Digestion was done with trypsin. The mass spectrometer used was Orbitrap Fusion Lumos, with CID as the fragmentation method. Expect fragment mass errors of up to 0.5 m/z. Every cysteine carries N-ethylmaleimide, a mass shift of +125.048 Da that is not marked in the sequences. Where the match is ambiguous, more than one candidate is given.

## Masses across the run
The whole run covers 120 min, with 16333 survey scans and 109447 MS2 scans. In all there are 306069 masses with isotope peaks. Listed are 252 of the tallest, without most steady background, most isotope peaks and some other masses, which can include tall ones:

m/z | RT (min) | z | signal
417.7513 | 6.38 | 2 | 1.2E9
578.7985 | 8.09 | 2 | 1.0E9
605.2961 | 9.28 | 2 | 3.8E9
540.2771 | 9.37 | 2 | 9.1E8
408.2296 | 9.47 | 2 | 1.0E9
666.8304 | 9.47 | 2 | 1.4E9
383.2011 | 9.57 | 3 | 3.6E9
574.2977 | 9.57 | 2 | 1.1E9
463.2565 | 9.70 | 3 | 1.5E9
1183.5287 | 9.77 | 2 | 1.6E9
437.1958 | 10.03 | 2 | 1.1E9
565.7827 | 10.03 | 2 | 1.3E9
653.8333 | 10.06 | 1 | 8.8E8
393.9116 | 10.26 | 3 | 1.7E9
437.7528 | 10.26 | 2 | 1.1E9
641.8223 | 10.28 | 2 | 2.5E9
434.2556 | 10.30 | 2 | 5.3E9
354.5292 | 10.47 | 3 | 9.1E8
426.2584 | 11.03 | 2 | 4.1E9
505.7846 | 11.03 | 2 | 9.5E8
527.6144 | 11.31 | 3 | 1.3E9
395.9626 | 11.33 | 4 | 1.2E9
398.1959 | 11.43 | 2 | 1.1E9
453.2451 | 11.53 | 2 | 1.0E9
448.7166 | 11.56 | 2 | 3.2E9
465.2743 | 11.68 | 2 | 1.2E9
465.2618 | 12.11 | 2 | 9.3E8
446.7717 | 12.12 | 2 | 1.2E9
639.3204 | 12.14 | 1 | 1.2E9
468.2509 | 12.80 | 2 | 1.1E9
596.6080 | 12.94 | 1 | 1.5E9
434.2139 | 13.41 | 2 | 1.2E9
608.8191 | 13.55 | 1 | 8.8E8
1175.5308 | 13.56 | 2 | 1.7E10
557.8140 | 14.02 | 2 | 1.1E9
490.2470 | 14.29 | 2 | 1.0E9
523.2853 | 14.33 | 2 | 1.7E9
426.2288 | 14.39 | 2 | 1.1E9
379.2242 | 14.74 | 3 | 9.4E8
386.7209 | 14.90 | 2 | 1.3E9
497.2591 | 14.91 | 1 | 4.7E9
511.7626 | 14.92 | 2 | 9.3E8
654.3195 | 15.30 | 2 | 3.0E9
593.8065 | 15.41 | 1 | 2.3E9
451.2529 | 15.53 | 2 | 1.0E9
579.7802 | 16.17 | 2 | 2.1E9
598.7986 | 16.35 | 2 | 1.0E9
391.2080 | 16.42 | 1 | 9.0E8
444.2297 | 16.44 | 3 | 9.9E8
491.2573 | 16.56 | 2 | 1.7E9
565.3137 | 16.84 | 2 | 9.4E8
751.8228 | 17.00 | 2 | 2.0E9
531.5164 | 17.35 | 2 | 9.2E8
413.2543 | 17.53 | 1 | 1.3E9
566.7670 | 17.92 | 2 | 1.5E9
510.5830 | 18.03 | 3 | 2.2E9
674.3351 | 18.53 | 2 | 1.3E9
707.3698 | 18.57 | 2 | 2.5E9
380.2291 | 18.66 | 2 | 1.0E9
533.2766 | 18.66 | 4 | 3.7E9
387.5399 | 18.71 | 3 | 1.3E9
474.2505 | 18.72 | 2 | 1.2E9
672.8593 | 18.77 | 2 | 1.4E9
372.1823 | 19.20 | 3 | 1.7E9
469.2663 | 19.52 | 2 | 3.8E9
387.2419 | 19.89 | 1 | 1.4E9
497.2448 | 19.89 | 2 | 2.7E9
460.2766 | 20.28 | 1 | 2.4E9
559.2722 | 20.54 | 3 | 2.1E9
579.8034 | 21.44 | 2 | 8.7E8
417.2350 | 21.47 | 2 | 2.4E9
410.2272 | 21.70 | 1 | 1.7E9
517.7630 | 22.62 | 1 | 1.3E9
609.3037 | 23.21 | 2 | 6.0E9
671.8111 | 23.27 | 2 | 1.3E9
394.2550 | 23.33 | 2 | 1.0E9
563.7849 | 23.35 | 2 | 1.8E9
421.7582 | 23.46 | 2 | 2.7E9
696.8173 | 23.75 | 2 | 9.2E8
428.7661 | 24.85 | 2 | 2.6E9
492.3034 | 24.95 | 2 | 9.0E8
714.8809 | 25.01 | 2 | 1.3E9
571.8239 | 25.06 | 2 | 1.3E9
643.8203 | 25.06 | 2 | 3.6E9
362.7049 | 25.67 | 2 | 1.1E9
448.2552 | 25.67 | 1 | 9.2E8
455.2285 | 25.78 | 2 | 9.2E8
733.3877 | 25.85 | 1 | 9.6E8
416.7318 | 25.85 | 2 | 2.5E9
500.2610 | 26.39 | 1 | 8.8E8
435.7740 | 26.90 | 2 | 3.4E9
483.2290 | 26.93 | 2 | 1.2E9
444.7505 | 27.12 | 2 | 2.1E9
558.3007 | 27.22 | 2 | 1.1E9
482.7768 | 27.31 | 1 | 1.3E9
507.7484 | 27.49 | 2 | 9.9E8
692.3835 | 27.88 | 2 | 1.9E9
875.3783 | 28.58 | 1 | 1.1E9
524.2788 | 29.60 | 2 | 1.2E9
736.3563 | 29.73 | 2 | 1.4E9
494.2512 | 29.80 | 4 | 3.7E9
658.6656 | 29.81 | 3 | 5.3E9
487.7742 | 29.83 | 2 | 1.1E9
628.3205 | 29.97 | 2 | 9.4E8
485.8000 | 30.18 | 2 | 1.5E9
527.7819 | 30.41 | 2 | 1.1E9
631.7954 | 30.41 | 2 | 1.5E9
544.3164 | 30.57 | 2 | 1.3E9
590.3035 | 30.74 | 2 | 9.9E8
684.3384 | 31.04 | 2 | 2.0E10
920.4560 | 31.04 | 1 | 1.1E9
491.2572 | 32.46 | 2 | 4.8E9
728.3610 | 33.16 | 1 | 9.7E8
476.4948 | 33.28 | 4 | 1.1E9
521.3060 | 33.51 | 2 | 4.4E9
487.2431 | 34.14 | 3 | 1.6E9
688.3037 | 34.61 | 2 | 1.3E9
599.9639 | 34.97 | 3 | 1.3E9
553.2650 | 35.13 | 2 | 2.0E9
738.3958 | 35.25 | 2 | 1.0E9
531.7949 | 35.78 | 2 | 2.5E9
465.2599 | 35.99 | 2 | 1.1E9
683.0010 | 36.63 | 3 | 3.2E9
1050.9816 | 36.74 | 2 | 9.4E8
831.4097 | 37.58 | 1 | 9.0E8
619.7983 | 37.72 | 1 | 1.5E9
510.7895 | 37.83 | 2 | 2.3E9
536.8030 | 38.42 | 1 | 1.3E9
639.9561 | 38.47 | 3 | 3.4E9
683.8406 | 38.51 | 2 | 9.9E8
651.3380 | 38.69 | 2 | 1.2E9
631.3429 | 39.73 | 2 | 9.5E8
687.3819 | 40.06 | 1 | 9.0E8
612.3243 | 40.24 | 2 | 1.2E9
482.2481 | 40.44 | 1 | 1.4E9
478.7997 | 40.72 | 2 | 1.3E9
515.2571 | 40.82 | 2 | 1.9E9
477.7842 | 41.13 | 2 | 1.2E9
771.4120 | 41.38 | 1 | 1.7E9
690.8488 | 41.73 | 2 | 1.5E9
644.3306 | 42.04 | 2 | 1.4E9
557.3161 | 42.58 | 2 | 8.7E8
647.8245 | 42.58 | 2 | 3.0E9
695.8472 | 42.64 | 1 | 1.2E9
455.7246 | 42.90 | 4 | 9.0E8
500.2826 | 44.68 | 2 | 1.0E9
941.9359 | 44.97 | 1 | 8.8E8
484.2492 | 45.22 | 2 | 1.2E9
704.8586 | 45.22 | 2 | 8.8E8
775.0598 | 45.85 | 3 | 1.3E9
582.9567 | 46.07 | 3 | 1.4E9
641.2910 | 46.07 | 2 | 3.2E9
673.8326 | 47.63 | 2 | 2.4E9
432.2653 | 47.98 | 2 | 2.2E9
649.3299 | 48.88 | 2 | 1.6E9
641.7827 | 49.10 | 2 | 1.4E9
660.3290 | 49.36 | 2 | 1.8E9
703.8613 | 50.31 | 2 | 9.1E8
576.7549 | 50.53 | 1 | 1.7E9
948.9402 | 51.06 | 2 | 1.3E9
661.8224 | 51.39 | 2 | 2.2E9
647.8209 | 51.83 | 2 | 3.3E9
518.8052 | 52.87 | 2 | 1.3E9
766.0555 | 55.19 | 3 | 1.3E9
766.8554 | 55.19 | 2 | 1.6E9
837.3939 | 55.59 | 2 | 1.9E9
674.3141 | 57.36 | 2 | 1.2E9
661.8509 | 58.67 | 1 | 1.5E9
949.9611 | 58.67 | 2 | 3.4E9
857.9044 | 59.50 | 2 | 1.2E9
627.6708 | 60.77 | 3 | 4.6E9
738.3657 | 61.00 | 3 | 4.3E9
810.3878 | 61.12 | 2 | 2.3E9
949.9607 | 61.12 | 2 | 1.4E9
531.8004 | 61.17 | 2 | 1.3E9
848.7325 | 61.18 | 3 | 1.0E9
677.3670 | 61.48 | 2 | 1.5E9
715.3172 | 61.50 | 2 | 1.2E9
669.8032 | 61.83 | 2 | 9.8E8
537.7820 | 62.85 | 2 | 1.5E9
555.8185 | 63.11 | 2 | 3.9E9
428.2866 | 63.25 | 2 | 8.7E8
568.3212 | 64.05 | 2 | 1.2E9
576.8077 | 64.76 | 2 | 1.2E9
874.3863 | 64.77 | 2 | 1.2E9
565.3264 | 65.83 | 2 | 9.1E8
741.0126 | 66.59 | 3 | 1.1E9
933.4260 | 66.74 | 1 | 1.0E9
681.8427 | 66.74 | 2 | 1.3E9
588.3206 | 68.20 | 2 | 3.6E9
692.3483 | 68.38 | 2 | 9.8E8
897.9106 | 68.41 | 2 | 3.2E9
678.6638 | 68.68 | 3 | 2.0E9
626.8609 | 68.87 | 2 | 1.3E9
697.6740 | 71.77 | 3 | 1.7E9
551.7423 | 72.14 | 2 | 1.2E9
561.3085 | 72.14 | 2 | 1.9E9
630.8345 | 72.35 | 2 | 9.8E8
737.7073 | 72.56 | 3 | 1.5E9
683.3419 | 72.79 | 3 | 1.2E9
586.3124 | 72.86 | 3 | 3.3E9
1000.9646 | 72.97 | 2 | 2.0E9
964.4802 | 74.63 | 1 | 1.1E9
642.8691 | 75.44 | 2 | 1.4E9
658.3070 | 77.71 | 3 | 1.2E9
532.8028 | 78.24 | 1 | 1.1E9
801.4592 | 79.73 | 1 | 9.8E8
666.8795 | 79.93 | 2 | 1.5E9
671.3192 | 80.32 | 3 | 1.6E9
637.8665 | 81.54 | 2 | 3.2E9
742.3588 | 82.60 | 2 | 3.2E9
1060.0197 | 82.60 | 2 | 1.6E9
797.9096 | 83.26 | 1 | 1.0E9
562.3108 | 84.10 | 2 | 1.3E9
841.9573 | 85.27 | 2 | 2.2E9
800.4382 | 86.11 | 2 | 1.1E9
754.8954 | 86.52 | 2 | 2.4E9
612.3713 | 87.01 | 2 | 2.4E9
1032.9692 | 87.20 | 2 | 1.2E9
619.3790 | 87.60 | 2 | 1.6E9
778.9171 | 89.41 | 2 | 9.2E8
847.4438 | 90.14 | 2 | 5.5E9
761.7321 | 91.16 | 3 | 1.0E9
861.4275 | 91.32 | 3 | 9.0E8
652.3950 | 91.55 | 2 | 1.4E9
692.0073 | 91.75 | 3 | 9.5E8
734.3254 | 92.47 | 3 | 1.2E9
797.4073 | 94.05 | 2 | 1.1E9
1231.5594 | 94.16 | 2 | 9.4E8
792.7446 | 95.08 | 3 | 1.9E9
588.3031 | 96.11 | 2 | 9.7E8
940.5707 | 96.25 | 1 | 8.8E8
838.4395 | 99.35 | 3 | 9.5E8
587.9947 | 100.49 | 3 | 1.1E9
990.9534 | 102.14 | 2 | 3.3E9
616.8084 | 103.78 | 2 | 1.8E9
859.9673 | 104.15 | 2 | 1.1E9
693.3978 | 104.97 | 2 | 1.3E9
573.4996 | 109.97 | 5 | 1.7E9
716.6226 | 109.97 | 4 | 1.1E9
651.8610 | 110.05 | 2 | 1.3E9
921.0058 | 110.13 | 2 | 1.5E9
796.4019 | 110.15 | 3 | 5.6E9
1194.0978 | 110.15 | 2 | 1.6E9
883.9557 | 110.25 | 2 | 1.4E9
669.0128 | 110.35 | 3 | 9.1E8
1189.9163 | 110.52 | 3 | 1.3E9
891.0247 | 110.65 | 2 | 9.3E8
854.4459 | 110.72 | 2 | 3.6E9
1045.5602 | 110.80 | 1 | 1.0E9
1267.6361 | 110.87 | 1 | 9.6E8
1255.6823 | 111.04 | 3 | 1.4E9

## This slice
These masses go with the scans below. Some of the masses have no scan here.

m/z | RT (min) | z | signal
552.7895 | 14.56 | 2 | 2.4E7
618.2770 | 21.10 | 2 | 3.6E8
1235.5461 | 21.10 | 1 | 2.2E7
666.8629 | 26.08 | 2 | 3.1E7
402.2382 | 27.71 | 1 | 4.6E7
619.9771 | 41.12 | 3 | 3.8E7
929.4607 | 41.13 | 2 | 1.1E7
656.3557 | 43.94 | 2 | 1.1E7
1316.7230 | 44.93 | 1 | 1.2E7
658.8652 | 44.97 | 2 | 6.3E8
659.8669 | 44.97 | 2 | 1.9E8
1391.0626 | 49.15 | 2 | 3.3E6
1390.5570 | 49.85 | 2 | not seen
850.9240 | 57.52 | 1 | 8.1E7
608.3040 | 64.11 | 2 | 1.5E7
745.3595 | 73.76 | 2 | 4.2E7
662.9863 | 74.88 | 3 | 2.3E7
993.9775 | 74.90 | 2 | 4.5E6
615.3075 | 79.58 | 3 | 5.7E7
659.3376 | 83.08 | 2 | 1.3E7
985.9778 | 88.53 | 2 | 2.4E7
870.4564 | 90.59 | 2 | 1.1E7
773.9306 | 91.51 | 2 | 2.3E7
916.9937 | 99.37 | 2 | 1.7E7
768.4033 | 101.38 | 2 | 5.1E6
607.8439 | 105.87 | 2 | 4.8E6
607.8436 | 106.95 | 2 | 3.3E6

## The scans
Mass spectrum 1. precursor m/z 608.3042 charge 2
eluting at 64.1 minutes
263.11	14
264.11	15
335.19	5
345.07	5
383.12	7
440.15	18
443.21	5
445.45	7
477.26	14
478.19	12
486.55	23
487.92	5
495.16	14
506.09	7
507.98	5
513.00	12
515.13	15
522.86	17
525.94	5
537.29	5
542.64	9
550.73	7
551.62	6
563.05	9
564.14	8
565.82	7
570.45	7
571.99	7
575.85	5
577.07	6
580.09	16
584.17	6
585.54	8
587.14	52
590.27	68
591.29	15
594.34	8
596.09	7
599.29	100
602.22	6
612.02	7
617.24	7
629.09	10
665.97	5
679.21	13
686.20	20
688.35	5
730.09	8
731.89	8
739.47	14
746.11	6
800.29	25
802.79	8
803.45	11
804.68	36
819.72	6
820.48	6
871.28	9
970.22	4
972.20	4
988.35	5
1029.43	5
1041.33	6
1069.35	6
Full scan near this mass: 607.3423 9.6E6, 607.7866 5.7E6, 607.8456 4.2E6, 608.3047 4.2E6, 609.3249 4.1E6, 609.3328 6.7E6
Suggested sequence: WGTANVFGHAR (confident)
Assignments:
599.29 parent-18(2+)
587.14 y5
800.29 y7
486.55 y9(2+)
686.20 y6
440.15 y4
515.13 y10(2+)
513.00 b5-17
629.09 b6
871.28 y8
383.12 y3
1041.33 b10
345.07 b3
1029.43 y10
970.22 b9

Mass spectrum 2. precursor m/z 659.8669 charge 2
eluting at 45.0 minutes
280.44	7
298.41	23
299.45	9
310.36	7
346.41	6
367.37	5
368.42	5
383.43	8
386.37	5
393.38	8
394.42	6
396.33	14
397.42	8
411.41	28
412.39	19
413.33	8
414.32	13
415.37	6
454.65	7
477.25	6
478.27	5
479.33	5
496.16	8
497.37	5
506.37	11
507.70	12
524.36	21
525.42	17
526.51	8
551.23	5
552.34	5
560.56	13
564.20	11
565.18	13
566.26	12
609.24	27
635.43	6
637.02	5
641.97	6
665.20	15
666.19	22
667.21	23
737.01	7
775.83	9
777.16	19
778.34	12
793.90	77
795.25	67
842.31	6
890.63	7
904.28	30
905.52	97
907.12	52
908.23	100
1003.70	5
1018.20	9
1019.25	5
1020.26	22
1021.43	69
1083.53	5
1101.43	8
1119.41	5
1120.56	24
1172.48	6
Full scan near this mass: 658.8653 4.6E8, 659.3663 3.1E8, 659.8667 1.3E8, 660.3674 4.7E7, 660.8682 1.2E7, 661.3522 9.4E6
Suggested sequence: TPVLIQ[Deamidated]TSMGAAK with an M+1 precursor (leaning)
Assignments:
793.90 y8
907.12 y9
1020.26 y10
524.36 b5
777.16 y8-17
665.20 y7
560.56 y11(2+)
778.34 y8-17 iso1
506.37 b5-18
564.20 y6
1101.43 y11-18
496.16 a5
477.25 y5
635.43 b6-18
1119.41 y11
1083.53 b11-17

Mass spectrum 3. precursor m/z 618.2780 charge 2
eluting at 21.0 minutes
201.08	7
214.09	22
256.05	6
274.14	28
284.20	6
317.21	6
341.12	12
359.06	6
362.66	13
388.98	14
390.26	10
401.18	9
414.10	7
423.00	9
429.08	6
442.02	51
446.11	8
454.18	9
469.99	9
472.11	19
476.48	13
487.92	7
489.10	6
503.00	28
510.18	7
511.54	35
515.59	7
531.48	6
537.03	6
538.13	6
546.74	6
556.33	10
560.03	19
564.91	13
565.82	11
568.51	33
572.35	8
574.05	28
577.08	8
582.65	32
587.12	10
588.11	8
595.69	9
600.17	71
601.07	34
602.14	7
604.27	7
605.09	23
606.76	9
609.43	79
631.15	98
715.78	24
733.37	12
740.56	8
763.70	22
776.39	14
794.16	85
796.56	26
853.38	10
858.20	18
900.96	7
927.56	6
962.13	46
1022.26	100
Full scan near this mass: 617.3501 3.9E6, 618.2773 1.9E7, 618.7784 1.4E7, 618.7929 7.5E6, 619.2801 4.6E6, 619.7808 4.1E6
Suggested sequence: VNCYGANDVR (confident)
Assignments:
1022.26 y8
631.15 y6
794.16 y7
609.43 parent-18(2+)
442.02 b3
962.13 b8
511.54 y8(2+)
568.51 y9(2+)
274.14 y2
574.05 y5
503.00 y4
605.09 b4
214.09 b2
388.98 y3
587.12 b4-18
577.08 a4
414.10 a3
256.05 y2-18

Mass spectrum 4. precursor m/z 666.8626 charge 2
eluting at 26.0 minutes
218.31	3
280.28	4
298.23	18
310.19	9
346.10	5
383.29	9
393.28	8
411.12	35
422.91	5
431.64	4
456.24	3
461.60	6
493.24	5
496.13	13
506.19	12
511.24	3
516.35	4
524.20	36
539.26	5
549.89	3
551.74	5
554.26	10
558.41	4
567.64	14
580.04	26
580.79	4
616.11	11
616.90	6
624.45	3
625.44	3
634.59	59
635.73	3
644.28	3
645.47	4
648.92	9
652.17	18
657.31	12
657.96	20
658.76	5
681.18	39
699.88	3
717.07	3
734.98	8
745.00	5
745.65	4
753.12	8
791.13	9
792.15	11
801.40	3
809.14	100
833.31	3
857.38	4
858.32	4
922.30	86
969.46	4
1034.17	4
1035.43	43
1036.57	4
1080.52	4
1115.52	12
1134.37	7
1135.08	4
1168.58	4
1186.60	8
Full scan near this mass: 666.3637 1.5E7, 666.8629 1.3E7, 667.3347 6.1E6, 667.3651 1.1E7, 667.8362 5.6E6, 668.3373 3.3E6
Suggested sequence: TPVLIQTSM[Oxidation]GAAK (confident)
Assignments:
809.14 y8
922.30 y9
1035.43 y10
681.18 y7
524.20 b5
411.12 b4
580.04 y6
657.96 parent-18(2+)
298.23 b3
652.17 b6
567.64 y11(2+)
496.13 a5
1115.52 b11
506.19 b5-18
616.11 y12(2+)
792.15 y8-17
383.29 a4
791.13 y8-18
393.28 b4-18
753.12 b7
1186.60 b12
1134.37 y11
461.60 y9(2+)
493.24 y5
346.10 y4
1036.57 y10 iso1
969.46 b9-18
1168.58 b12-18

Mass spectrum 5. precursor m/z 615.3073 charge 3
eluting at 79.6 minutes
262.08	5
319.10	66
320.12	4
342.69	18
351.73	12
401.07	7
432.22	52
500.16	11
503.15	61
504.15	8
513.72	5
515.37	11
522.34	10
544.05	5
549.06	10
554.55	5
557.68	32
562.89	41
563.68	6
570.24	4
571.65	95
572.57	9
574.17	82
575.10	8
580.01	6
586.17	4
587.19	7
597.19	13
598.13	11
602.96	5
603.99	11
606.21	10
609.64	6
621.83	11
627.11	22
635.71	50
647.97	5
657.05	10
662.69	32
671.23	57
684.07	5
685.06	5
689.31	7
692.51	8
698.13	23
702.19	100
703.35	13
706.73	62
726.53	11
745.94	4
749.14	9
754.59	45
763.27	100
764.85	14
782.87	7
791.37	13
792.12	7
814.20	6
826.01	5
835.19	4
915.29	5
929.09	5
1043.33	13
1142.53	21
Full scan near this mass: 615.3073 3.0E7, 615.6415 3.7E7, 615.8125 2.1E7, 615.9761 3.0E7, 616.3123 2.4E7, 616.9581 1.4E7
Suggested sequence: FTHEWLDNVQAALGSR (confident)
Assignments:
702.19 y7
763.27 b13(2+)
571.65 b9(2+)
574.17 y6
319.10 y3
706.73 b12(2+)
503.15 y5
671.23 b11(2+)
432.22 y4
635.71 b10(2+)
562.89 b9-18(2+)
1142.53 b9
703.35 y7 iso1
1043.33 b8
522.34 b8(2+)
575.10 y6 iso1
504.15 y5 iso1
782.87 b14-18(2+)
401.07 y8(2+)
814.20 b6
262.08 y2
915.29 y9
835.19 b15(2+)

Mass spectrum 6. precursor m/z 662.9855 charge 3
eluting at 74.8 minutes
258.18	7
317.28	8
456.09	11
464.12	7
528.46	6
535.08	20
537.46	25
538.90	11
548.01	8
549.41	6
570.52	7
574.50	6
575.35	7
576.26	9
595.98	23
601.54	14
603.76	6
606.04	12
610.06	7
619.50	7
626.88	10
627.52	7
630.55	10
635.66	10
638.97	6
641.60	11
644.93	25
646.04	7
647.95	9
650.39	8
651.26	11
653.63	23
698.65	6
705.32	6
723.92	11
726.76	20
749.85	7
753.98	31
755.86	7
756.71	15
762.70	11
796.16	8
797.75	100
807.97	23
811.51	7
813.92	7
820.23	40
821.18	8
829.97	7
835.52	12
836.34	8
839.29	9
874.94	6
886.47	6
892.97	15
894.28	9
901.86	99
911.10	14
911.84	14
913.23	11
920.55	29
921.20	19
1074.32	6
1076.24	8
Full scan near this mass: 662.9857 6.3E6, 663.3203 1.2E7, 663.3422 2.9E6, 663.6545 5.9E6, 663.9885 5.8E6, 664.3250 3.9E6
Suggested sequence: ALYPHMTVYDNM[Oxidation]AFGLK (confident)
Assignments:
901.86 y15(2+)
820.23 y14(2+)
920.55 b16(2+)
537.46 y9(2+)
653.63 b11(2+)
726.76 b12(2+)
535.08 y5
911.84 b16-18(2+)
911.10 y8
601.54 y15(3+)
835.52 b14(2+)
538.90 b9(2+)
762.70 b13(2+) or y13-18(2+)
456.09 y8(2+)
913.23 b8
1076.24 b9
464.12 y4
1074.32 y9

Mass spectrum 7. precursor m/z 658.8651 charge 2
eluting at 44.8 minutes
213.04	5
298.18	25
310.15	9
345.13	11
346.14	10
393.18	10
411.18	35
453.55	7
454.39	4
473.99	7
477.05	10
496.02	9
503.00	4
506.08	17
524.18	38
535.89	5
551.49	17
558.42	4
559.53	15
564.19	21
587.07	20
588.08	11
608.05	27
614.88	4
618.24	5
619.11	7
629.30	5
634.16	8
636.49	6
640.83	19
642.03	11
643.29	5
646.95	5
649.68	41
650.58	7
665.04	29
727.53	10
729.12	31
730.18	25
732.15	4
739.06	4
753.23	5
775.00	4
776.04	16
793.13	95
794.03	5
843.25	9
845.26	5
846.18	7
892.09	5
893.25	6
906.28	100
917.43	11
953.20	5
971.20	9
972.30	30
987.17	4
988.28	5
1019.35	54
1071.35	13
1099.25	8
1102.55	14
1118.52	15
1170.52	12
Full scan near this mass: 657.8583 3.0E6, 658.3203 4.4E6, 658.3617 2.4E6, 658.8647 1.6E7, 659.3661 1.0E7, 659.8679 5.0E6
Compared with scan 4, the neutral mass is about 16.00 Da lighter. Shared peaks include that scan's b3, b4, b5 and b7. Moved by the same mass: that scan's b11 to 1099.25, b12 to 1170.52, y5 to 477.05, y6 to 564.19, y7 to 665.04.
Suggested sequence: TPVLIQTSMGAAK (confident)
Assignments:
906.28 y9
793.13 y8
1019.35 y10
649.68 parent-18(2+)
524.18 b5
411.18 b4
665.04 y7
298.18 b3
564.19 y6
506.08 b5-18
1118.52 y11
1170.52 b12
393.18 b4-18
477.05 y5
971.20 b9
1099.25 b11
634.16 b6-18
453.55 y9(2+)
753.23 b7
794.03 y8 iso1

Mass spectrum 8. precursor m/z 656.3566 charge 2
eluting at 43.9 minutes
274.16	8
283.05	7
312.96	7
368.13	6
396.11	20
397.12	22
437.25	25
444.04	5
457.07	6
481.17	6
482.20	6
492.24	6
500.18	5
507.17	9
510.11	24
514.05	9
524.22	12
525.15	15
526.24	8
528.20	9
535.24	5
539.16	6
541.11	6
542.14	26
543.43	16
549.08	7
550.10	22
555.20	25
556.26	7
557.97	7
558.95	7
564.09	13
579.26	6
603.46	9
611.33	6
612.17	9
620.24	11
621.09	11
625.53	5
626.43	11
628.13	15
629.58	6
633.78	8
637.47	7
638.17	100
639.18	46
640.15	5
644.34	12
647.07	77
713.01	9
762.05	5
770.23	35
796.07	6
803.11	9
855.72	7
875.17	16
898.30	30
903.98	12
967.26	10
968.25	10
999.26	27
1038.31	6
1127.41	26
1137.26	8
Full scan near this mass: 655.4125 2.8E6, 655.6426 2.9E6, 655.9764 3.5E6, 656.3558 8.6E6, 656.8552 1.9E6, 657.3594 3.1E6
Suggested sequence: AIGATQGYIYVR (confident)
Assignments:
647.07 parent-18(2+)
770.23 y6
898.30 y7
999.26 y8
542.14 b6
1127.41 y10
437.25 y3
550.10 y4
396.11 b5-18
875.17 b9
525.15 b6-17
564.09 y10(2+)
524.22 b6-18
713.01 y5
1137.26 b11
274.16 y2
312.96 b4
1038.31 b10
762.05 b8
500.18 y8(2+)

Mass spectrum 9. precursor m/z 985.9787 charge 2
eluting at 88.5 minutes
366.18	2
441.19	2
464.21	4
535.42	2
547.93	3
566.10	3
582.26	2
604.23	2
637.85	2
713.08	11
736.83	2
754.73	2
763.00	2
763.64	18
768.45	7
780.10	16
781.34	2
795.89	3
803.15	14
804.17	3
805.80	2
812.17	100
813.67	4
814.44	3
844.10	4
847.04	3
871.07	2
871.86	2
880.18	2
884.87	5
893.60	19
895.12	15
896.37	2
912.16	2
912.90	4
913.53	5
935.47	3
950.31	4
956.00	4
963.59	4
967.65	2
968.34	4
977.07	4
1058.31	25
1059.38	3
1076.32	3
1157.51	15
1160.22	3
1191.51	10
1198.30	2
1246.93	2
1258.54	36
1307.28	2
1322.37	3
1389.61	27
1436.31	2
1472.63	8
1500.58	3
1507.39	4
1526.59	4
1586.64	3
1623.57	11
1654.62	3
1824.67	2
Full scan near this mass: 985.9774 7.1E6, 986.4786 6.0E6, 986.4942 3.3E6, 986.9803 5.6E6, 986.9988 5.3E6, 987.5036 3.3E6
Against scan 6, the neutral mass is about 15.99 Da lighter. Shared peaks include that scan's b8, b9 and y4. Moved by the same mass, divided by the ion's charge: that scan's y9 to 1058.31, y14(2+) to 812.17, y15(2+) to 893.60.
Suggested sequence: ALYPHMTVYDNMAFGLK (confident)
Assignments:
812.17 y14(2+)
1258.54 y11
1389.61 y12
1058.31 y9
893.60 y15(2+)
763.64 y13(2+)
780.10 y7
895.12 y8 or b8-18
1157.51 y10
803.15 y14-18(2+)
1623.57 y14
713.08 b6
1191.51 b10
913.53 b8
950.31 y16(2+)
1526.59 y13
977.07 parent-18(2+)
464.21 y4
1507.39 b13
1059.38 y9 iso1
1654.62 b14
1076.32 b9
1824.67 b16
582.26 b5

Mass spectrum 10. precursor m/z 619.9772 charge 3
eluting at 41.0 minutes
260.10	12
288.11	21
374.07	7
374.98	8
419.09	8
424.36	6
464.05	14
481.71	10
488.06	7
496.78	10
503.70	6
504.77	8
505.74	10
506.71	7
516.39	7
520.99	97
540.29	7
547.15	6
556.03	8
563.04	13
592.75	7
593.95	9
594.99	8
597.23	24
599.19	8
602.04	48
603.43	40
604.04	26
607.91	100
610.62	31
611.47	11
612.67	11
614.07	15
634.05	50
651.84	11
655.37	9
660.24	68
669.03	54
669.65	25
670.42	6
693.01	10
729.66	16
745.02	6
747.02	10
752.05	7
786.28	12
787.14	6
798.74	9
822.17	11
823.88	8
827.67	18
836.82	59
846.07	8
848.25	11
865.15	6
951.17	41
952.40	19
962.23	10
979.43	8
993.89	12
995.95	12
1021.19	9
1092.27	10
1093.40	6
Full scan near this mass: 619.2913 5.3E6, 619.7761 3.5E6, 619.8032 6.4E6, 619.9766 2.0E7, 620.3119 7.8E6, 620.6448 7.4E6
Suggested sequence: GQTLVHTDGTTLLGSDDK (confident)
Assignments:
520.99 y5
660.24 b13-18(2+)
836.82 y16(2+)
669.03 b13(2+)
634.05 y6
729.66 y14(2+)
614.07 parent-18(3+)
464.05 y4
786.28 y15(2+)
848.25 y8
505.74 b10(2+)
496.78 b10-18(2+)
747.02 y7
798.74 b16(2+)
556.03 b11(2+)
374.07 y7(2+)
503.70 y10(2+)
547.15 b11-18(2+)

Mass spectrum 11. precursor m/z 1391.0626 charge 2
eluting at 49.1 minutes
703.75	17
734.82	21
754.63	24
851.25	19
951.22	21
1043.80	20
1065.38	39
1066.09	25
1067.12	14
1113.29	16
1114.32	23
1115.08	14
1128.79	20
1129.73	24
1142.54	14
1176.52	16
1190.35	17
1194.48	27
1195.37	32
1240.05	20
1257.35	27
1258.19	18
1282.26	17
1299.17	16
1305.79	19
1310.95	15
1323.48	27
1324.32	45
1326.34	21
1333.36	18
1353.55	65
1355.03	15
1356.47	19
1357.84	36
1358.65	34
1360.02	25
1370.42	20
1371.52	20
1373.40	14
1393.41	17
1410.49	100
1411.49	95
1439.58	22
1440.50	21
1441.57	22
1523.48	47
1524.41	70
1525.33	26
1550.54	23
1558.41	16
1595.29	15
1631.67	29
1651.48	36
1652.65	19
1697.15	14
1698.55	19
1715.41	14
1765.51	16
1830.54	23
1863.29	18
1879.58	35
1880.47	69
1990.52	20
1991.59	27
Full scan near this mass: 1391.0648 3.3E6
Suggested sequence: AADCESAQCGALSEENTDTEQTEK with an M+1 precursor (fairly confident)
Assignments:
1410.49 y12
1411.49 y12 iso1
1523.48 y13
1065.38 y9
1651.48 y15
1879.58 y16
1257.35 b11
1323.48 y11
1194.48 y10
951.22 y8
1370.42 b12
1371.52 b12 iso1
1698.55 b15-17
1652.65 y15 iso1
1258.19 b11 iso1
1176.52 y10-18
1355.03 y23(2+)

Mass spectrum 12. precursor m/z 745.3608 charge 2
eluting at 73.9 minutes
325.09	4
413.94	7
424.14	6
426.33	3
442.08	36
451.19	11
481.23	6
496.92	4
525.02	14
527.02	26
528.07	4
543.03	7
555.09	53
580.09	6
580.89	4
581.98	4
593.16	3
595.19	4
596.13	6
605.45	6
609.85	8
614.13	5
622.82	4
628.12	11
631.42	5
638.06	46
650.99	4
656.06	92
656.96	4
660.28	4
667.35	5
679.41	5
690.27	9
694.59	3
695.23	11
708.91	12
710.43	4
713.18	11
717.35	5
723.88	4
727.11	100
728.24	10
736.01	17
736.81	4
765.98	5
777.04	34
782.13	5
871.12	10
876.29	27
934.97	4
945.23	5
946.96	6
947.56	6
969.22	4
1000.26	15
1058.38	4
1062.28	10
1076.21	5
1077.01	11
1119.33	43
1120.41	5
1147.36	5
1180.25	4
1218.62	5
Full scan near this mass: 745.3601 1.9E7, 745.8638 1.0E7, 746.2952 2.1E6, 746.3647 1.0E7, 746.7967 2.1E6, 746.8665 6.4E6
Suggested sequence: IGTVGDAVSYIEEH (confident)
Assignments:
1119.33 y10
777.04 y6
876.29 y7
527.02 y4
736.01 parent-18(2+)
525.02 b6-18
695.23 b8-18
713.18 b8
1062.28 y9
690.27 y5
543.03 b6
413.94 y3
596.13 b7-18
1120.41 y10 iso1
782.13 b9-18
614.13 b7
945.23 b10-18
1058.38 b11-18
528.07 y4 iso1
660.28 y12(2+)

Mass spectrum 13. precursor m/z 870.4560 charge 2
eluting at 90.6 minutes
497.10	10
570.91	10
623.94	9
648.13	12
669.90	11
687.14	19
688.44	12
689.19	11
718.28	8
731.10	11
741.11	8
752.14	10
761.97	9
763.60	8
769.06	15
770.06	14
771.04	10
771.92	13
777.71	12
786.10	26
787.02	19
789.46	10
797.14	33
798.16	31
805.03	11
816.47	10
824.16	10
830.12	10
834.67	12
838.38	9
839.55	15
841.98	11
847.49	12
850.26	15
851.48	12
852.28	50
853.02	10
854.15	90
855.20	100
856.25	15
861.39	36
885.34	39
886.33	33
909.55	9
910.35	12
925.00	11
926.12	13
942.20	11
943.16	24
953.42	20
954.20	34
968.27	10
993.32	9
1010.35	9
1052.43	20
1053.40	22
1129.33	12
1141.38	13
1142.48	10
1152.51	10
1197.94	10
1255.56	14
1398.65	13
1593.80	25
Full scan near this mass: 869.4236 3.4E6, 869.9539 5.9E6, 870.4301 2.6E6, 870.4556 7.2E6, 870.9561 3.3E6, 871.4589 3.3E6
Suggested sequence: NNIDMVVVGPEDPLVK with an M+1 precursor (doubtful)
Assignments:
854.15 y8
885.34 b8
797.14 y7
786.10 b7
953.42 y9
1052.43 y10
687.14 b6
942.20 b9

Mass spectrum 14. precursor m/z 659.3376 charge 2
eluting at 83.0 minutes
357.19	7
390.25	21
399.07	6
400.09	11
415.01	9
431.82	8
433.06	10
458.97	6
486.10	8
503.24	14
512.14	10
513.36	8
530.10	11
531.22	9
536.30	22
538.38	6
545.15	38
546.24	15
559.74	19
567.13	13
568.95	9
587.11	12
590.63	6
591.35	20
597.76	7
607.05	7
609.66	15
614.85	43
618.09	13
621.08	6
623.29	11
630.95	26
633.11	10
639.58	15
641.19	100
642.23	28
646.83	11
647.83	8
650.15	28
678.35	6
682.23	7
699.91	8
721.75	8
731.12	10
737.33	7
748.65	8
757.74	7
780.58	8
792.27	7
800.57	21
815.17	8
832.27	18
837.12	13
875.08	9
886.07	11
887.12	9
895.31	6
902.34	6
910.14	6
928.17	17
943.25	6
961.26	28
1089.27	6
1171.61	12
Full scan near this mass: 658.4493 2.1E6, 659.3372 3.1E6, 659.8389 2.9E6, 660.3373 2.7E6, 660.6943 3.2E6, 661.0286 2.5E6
Suggested sequence: DIQETLDIGWK (confident)
Assignments:
545.15 y9(2+)
650.15 parent-18(2+)
961.26 y8
390.25 y3
832.27 y7
928.17 b8
503.24 y4
618.09 y5
587.11 b5
731.12 y6
486.10 b4
815.17 b7
682.23 b6-18
1089.27 y9
943.25 y8-18

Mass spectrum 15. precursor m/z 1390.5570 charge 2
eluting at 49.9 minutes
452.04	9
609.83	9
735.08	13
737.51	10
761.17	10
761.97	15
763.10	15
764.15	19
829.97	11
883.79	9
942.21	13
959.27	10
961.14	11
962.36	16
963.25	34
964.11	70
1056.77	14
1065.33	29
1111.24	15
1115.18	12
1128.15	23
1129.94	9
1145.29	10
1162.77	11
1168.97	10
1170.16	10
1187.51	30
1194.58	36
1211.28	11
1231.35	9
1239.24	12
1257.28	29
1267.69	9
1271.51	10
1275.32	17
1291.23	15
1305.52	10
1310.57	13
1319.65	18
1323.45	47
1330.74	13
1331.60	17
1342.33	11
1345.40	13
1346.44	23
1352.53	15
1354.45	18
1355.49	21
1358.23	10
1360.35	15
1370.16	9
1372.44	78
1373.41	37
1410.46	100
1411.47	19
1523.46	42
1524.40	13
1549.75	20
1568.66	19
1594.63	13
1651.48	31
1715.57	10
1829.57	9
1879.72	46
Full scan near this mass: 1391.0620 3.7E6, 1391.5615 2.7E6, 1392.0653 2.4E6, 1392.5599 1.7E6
Suggested sequence: AADCESAQCGALSEENTDTEQTEK (confident)
Assignments:
1410.46 y12
1323.45 y11
1879.72 y16
1523.46 y13
1194.58 y10
1651.48 y15
1257.28 b11
1065.33 y9
1411.47 y12 iso1
1319.65 y22(2+)
1111.24 b9-18
1310.57 y22-18(2+)
1594.63 y14
735.08 y6
1524.40 y13 iso1
1239.24 b11-18
1715.57 b15
1305.52 y11-18
1829.57 b16

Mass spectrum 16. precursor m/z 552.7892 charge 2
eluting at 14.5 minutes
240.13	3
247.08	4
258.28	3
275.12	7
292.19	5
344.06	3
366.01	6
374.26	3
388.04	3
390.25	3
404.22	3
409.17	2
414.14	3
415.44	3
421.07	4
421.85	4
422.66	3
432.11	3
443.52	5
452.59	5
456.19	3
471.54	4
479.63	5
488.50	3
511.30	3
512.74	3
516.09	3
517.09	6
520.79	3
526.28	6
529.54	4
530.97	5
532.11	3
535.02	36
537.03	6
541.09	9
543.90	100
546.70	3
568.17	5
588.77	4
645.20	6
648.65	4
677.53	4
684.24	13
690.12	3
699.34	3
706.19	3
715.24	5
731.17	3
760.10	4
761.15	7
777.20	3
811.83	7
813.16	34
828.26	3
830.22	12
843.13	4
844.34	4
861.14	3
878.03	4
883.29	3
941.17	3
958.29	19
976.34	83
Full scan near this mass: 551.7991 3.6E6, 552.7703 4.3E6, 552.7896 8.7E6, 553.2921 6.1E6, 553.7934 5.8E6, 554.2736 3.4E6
Suggested sequence: KYEFYVQK (confident)
Assignments:
543.90 parent-18(2+)
976.34 y7
813.16 y6
958.29 b7
684.24 y5
830.22 b6
292.19 b2
568.17 b4
421.07 b3
731.17 b5
374.26 y3

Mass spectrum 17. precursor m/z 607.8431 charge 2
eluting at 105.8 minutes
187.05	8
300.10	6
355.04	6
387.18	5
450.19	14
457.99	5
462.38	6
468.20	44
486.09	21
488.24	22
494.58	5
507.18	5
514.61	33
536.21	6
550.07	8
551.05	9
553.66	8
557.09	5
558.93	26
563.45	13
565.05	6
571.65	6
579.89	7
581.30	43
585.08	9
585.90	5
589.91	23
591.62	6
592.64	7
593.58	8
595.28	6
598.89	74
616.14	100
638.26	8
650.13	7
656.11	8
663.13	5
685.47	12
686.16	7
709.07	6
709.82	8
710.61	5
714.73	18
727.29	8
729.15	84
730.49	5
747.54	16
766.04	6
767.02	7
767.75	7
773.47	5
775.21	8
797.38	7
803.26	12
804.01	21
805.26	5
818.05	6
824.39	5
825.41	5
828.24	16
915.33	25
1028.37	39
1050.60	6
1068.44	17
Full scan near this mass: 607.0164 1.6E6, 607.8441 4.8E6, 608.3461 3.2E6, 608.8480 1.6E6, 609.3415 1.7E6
Suggested sequence: SVLSVLGACIK (confident)
Assignments:
616.14 y5
729.15 y6
598.89 parent-18(2+)
1028.37 y9
514.61 y9(2+)
915.33 y8
488.24 y3
486.09 b5
1068.44 b10
828.24 y7
727.29 b8
187.05 b2
638.26 b7-18
656.11 b7
300.10 b3
387.18 b4

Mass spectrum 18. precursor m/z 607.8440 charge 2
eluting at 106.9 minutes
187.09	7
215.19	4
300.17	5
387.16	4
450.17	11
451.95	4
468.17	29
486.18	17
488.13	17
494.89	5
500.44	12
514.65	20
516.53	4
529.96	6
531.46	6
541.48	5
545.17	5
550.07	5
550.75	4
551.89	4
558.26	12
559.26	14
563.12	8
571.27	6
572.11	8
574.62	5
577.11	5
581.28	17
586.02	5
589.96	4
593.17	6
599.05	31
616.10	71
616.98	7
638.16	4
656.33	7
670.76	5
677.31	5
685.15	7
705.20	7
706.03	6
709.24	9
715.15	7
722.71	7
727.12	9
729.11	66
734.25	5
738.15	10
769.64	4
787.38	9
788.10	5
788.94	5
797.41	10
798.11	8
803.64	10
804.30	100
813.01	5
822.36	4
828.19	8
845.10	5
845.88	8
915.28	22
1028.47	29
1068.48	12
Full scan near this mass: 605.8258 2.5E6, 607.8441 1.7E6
The same precursor as scan 17. Recurring here: that scan's b10, y3, y5, y6, y7, y8, y9 and y9(2+).
Suggested sequence: SVLSVLGACIK (confident)
Assignments:
616.10 y5
729.11 y6
1028.47 y9
468.17 b5-18
915.28 y8
514.65 y9(2+)
581.28 b6-18
486.18 b5
488.13 y3
559.26 y4
1068.48 b10
709.24 b8-18
727.12 b8
828.19 y7
656.33 b7
187.09 b2
616.98 y5 iso1
638.16 b7-18
387.16 b4

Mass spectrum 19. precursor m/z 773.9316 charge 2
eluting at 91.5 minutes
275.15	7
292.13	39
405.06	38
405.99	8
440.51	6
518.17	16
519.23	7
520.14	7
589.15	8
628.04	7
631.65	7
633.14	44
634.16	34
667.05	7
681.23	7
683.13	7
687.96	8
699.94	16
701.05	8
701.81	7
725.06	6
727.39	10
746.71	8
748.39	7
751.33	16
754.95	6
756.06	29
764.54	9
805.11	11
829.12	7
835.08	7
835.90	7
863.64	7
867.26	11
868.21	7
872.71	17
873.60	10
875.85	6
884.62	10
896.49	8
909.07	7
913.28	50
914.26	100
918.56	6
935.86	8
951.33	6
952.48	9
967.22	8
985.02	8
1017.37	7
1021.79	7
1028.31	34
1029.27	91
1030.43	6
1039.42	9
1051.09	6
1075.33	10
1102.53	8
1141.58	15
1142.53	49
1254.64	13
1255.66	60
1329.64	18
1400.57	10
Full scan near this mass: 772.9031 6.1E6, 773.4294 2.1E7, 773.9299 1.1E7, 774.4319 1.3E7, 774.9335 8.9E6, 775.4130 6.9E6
Suggested sequence: FKENDAQLAKAIAK (tentative)
Assignments:
913.28 y9
1142.53 y11
405.06 b3
1028.31 y10
1329.64 b12
1254.64 y12-17
1400.57 b13
764.54 parent-18(2+)
405.99 b3 iso1
687.96 b6-17
896.49 y9-17
1017.37 b9

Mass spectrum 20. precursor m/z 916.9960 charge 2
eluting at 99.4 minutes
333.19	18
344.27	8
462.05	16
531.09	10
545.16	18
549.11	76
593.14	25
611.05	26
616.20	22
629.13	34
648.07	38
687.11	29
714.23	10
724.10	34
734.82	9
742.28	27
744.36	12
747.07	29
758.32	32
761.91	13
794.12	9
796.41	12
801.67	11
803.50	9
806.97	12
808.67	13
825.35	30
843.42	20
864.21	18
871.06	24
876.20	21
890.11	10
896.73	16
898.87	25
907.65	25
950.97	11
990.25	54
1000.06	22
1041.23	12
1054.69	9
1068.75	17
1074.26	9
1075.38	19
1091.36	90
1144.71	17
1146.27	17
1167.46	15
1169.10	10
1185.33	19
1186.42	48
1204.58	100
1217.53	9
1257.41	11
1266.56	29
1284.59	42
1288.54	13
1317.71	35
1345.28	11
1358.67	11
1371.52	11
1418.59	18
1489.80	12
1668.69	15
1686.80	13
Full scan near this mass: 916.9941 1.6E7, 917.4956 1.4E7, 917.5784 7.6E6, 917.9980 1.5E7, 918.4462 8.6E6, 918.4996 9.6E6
Suggested sequence: TEIATLLTNEVVSESVK (confident)
Assignments:
1204.58 y11
1091.36 y10
549.11 y5
990.25 y9
1284.59 b12
648.07 y6
1317.71 y12
629.13 b6
724.10 b7-18
825.35 b8-18
1266.56 b12-18
747.07 y7
742.28 b7
611.05 b6-18
907.65 parent-18(2+)
876.20 y8
843.42 b8
1185.33 b11
1418.59 y13
333.19 y3
462.05 y4
1167.46 b11-18
1668.69 b16-18
1686.80 b16
1489.80 y14
1371.52 b13
531.09 y5-18
714.23 a7
1074.26 y10-17

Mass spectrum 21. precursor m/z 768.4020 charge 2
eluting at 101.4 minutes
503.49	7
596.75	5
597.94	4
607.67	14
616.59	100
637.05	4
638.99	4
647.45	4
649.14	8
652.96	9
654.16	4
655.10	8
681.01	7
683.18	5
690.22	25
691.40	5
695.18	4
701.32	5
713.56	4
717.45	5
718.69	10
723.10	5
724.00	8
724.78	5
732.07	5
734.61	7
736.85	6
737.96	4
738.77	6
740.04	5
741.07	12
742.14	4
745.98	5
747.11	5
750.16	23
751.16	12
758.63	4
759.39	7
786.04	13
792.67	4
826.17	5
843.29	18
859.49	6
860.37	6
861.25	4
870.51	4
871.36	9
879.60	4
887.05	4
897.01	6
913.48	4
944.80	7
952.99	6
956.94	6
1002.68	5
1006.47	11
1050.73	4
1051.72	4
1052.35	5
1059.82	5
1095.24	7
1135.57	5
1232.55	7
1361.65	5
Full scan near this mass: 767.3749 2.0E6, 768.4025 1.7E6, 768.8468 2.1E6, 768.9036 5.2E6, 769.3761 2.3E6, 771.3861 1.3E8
Suggested sequence: VGFPEYGHTFILR (confident)
Assignments:
616.59 y10(2+)
690.22 y11(2+)
750.16 b7
843.29 y7
607.67 y10-18(2+)
786.04 y6
751.16 b7 iso1
1006.47 y8
718.69 y12(2+)
649.14 y5
1232.55 y10

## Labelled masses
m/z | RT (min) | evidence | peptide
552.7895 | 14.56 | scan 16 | KYEFYVQK
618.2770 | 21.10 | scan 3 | VNCYGANDVR
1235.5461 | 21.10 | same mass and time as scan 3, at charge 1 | VNCYGANDVR
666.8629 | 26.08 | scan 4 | TPVLIQTSM[Oxidation]GAAK
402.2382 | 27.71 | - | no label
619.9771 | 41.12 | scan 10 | GQTLVHTDGTTLLGSDDK
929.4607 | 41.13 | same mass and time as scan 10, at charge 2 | GQTLVHTDGTTLLGSDDK
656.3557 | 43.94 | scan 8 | AIGATQGYIYVR
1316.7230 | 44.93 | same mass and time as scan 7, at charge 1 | TPVLIQTSMGAAK
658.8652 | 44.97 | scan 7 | TPVLIQTSMGAAK
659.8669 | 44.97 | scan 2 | TPVLIQ[Deamidated]TSMGAAK with an M+1 precursor (uncertain)
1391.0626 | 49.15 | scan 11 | AADCESAQCGALSEENTDTEQTEK with an M+1 precursor
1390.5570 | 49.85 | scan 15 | AADCESAQCGALSEENTDTEQTEK
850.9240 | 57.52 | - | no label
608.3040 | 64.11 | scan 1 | WGTANVFGHAR
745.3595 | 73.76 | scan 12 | IGTVGDAVSYIEEH
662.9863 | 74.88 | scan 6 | ALYPHMTVYDNM[Oxidation]AFGLK
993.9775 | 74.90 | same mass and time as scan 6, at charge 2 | ALYPHMTVYDNM[Oxidation]AFGLK
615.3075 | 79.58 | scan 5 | FTHEWLDNVQAALGSR
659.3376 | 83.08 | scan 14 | DIQETLDIGWK
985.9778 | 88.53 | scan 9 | ALYPHMTVYDNMAFGLK
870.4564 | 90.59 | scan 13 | NNIDMVVVGPEDPLVK with an M+1 precursor (only a guess)
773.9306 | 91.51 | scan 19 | FKENDAQLAKAIAK (uncertain)
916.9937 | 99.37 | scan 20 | TEIATLLTNEVVSESVK
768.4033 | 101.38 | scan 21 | VGFPEYGHTFILR
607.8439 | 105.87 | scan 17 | SVLSVLGACIK
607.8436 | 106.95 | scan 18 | SVLSVLGACIK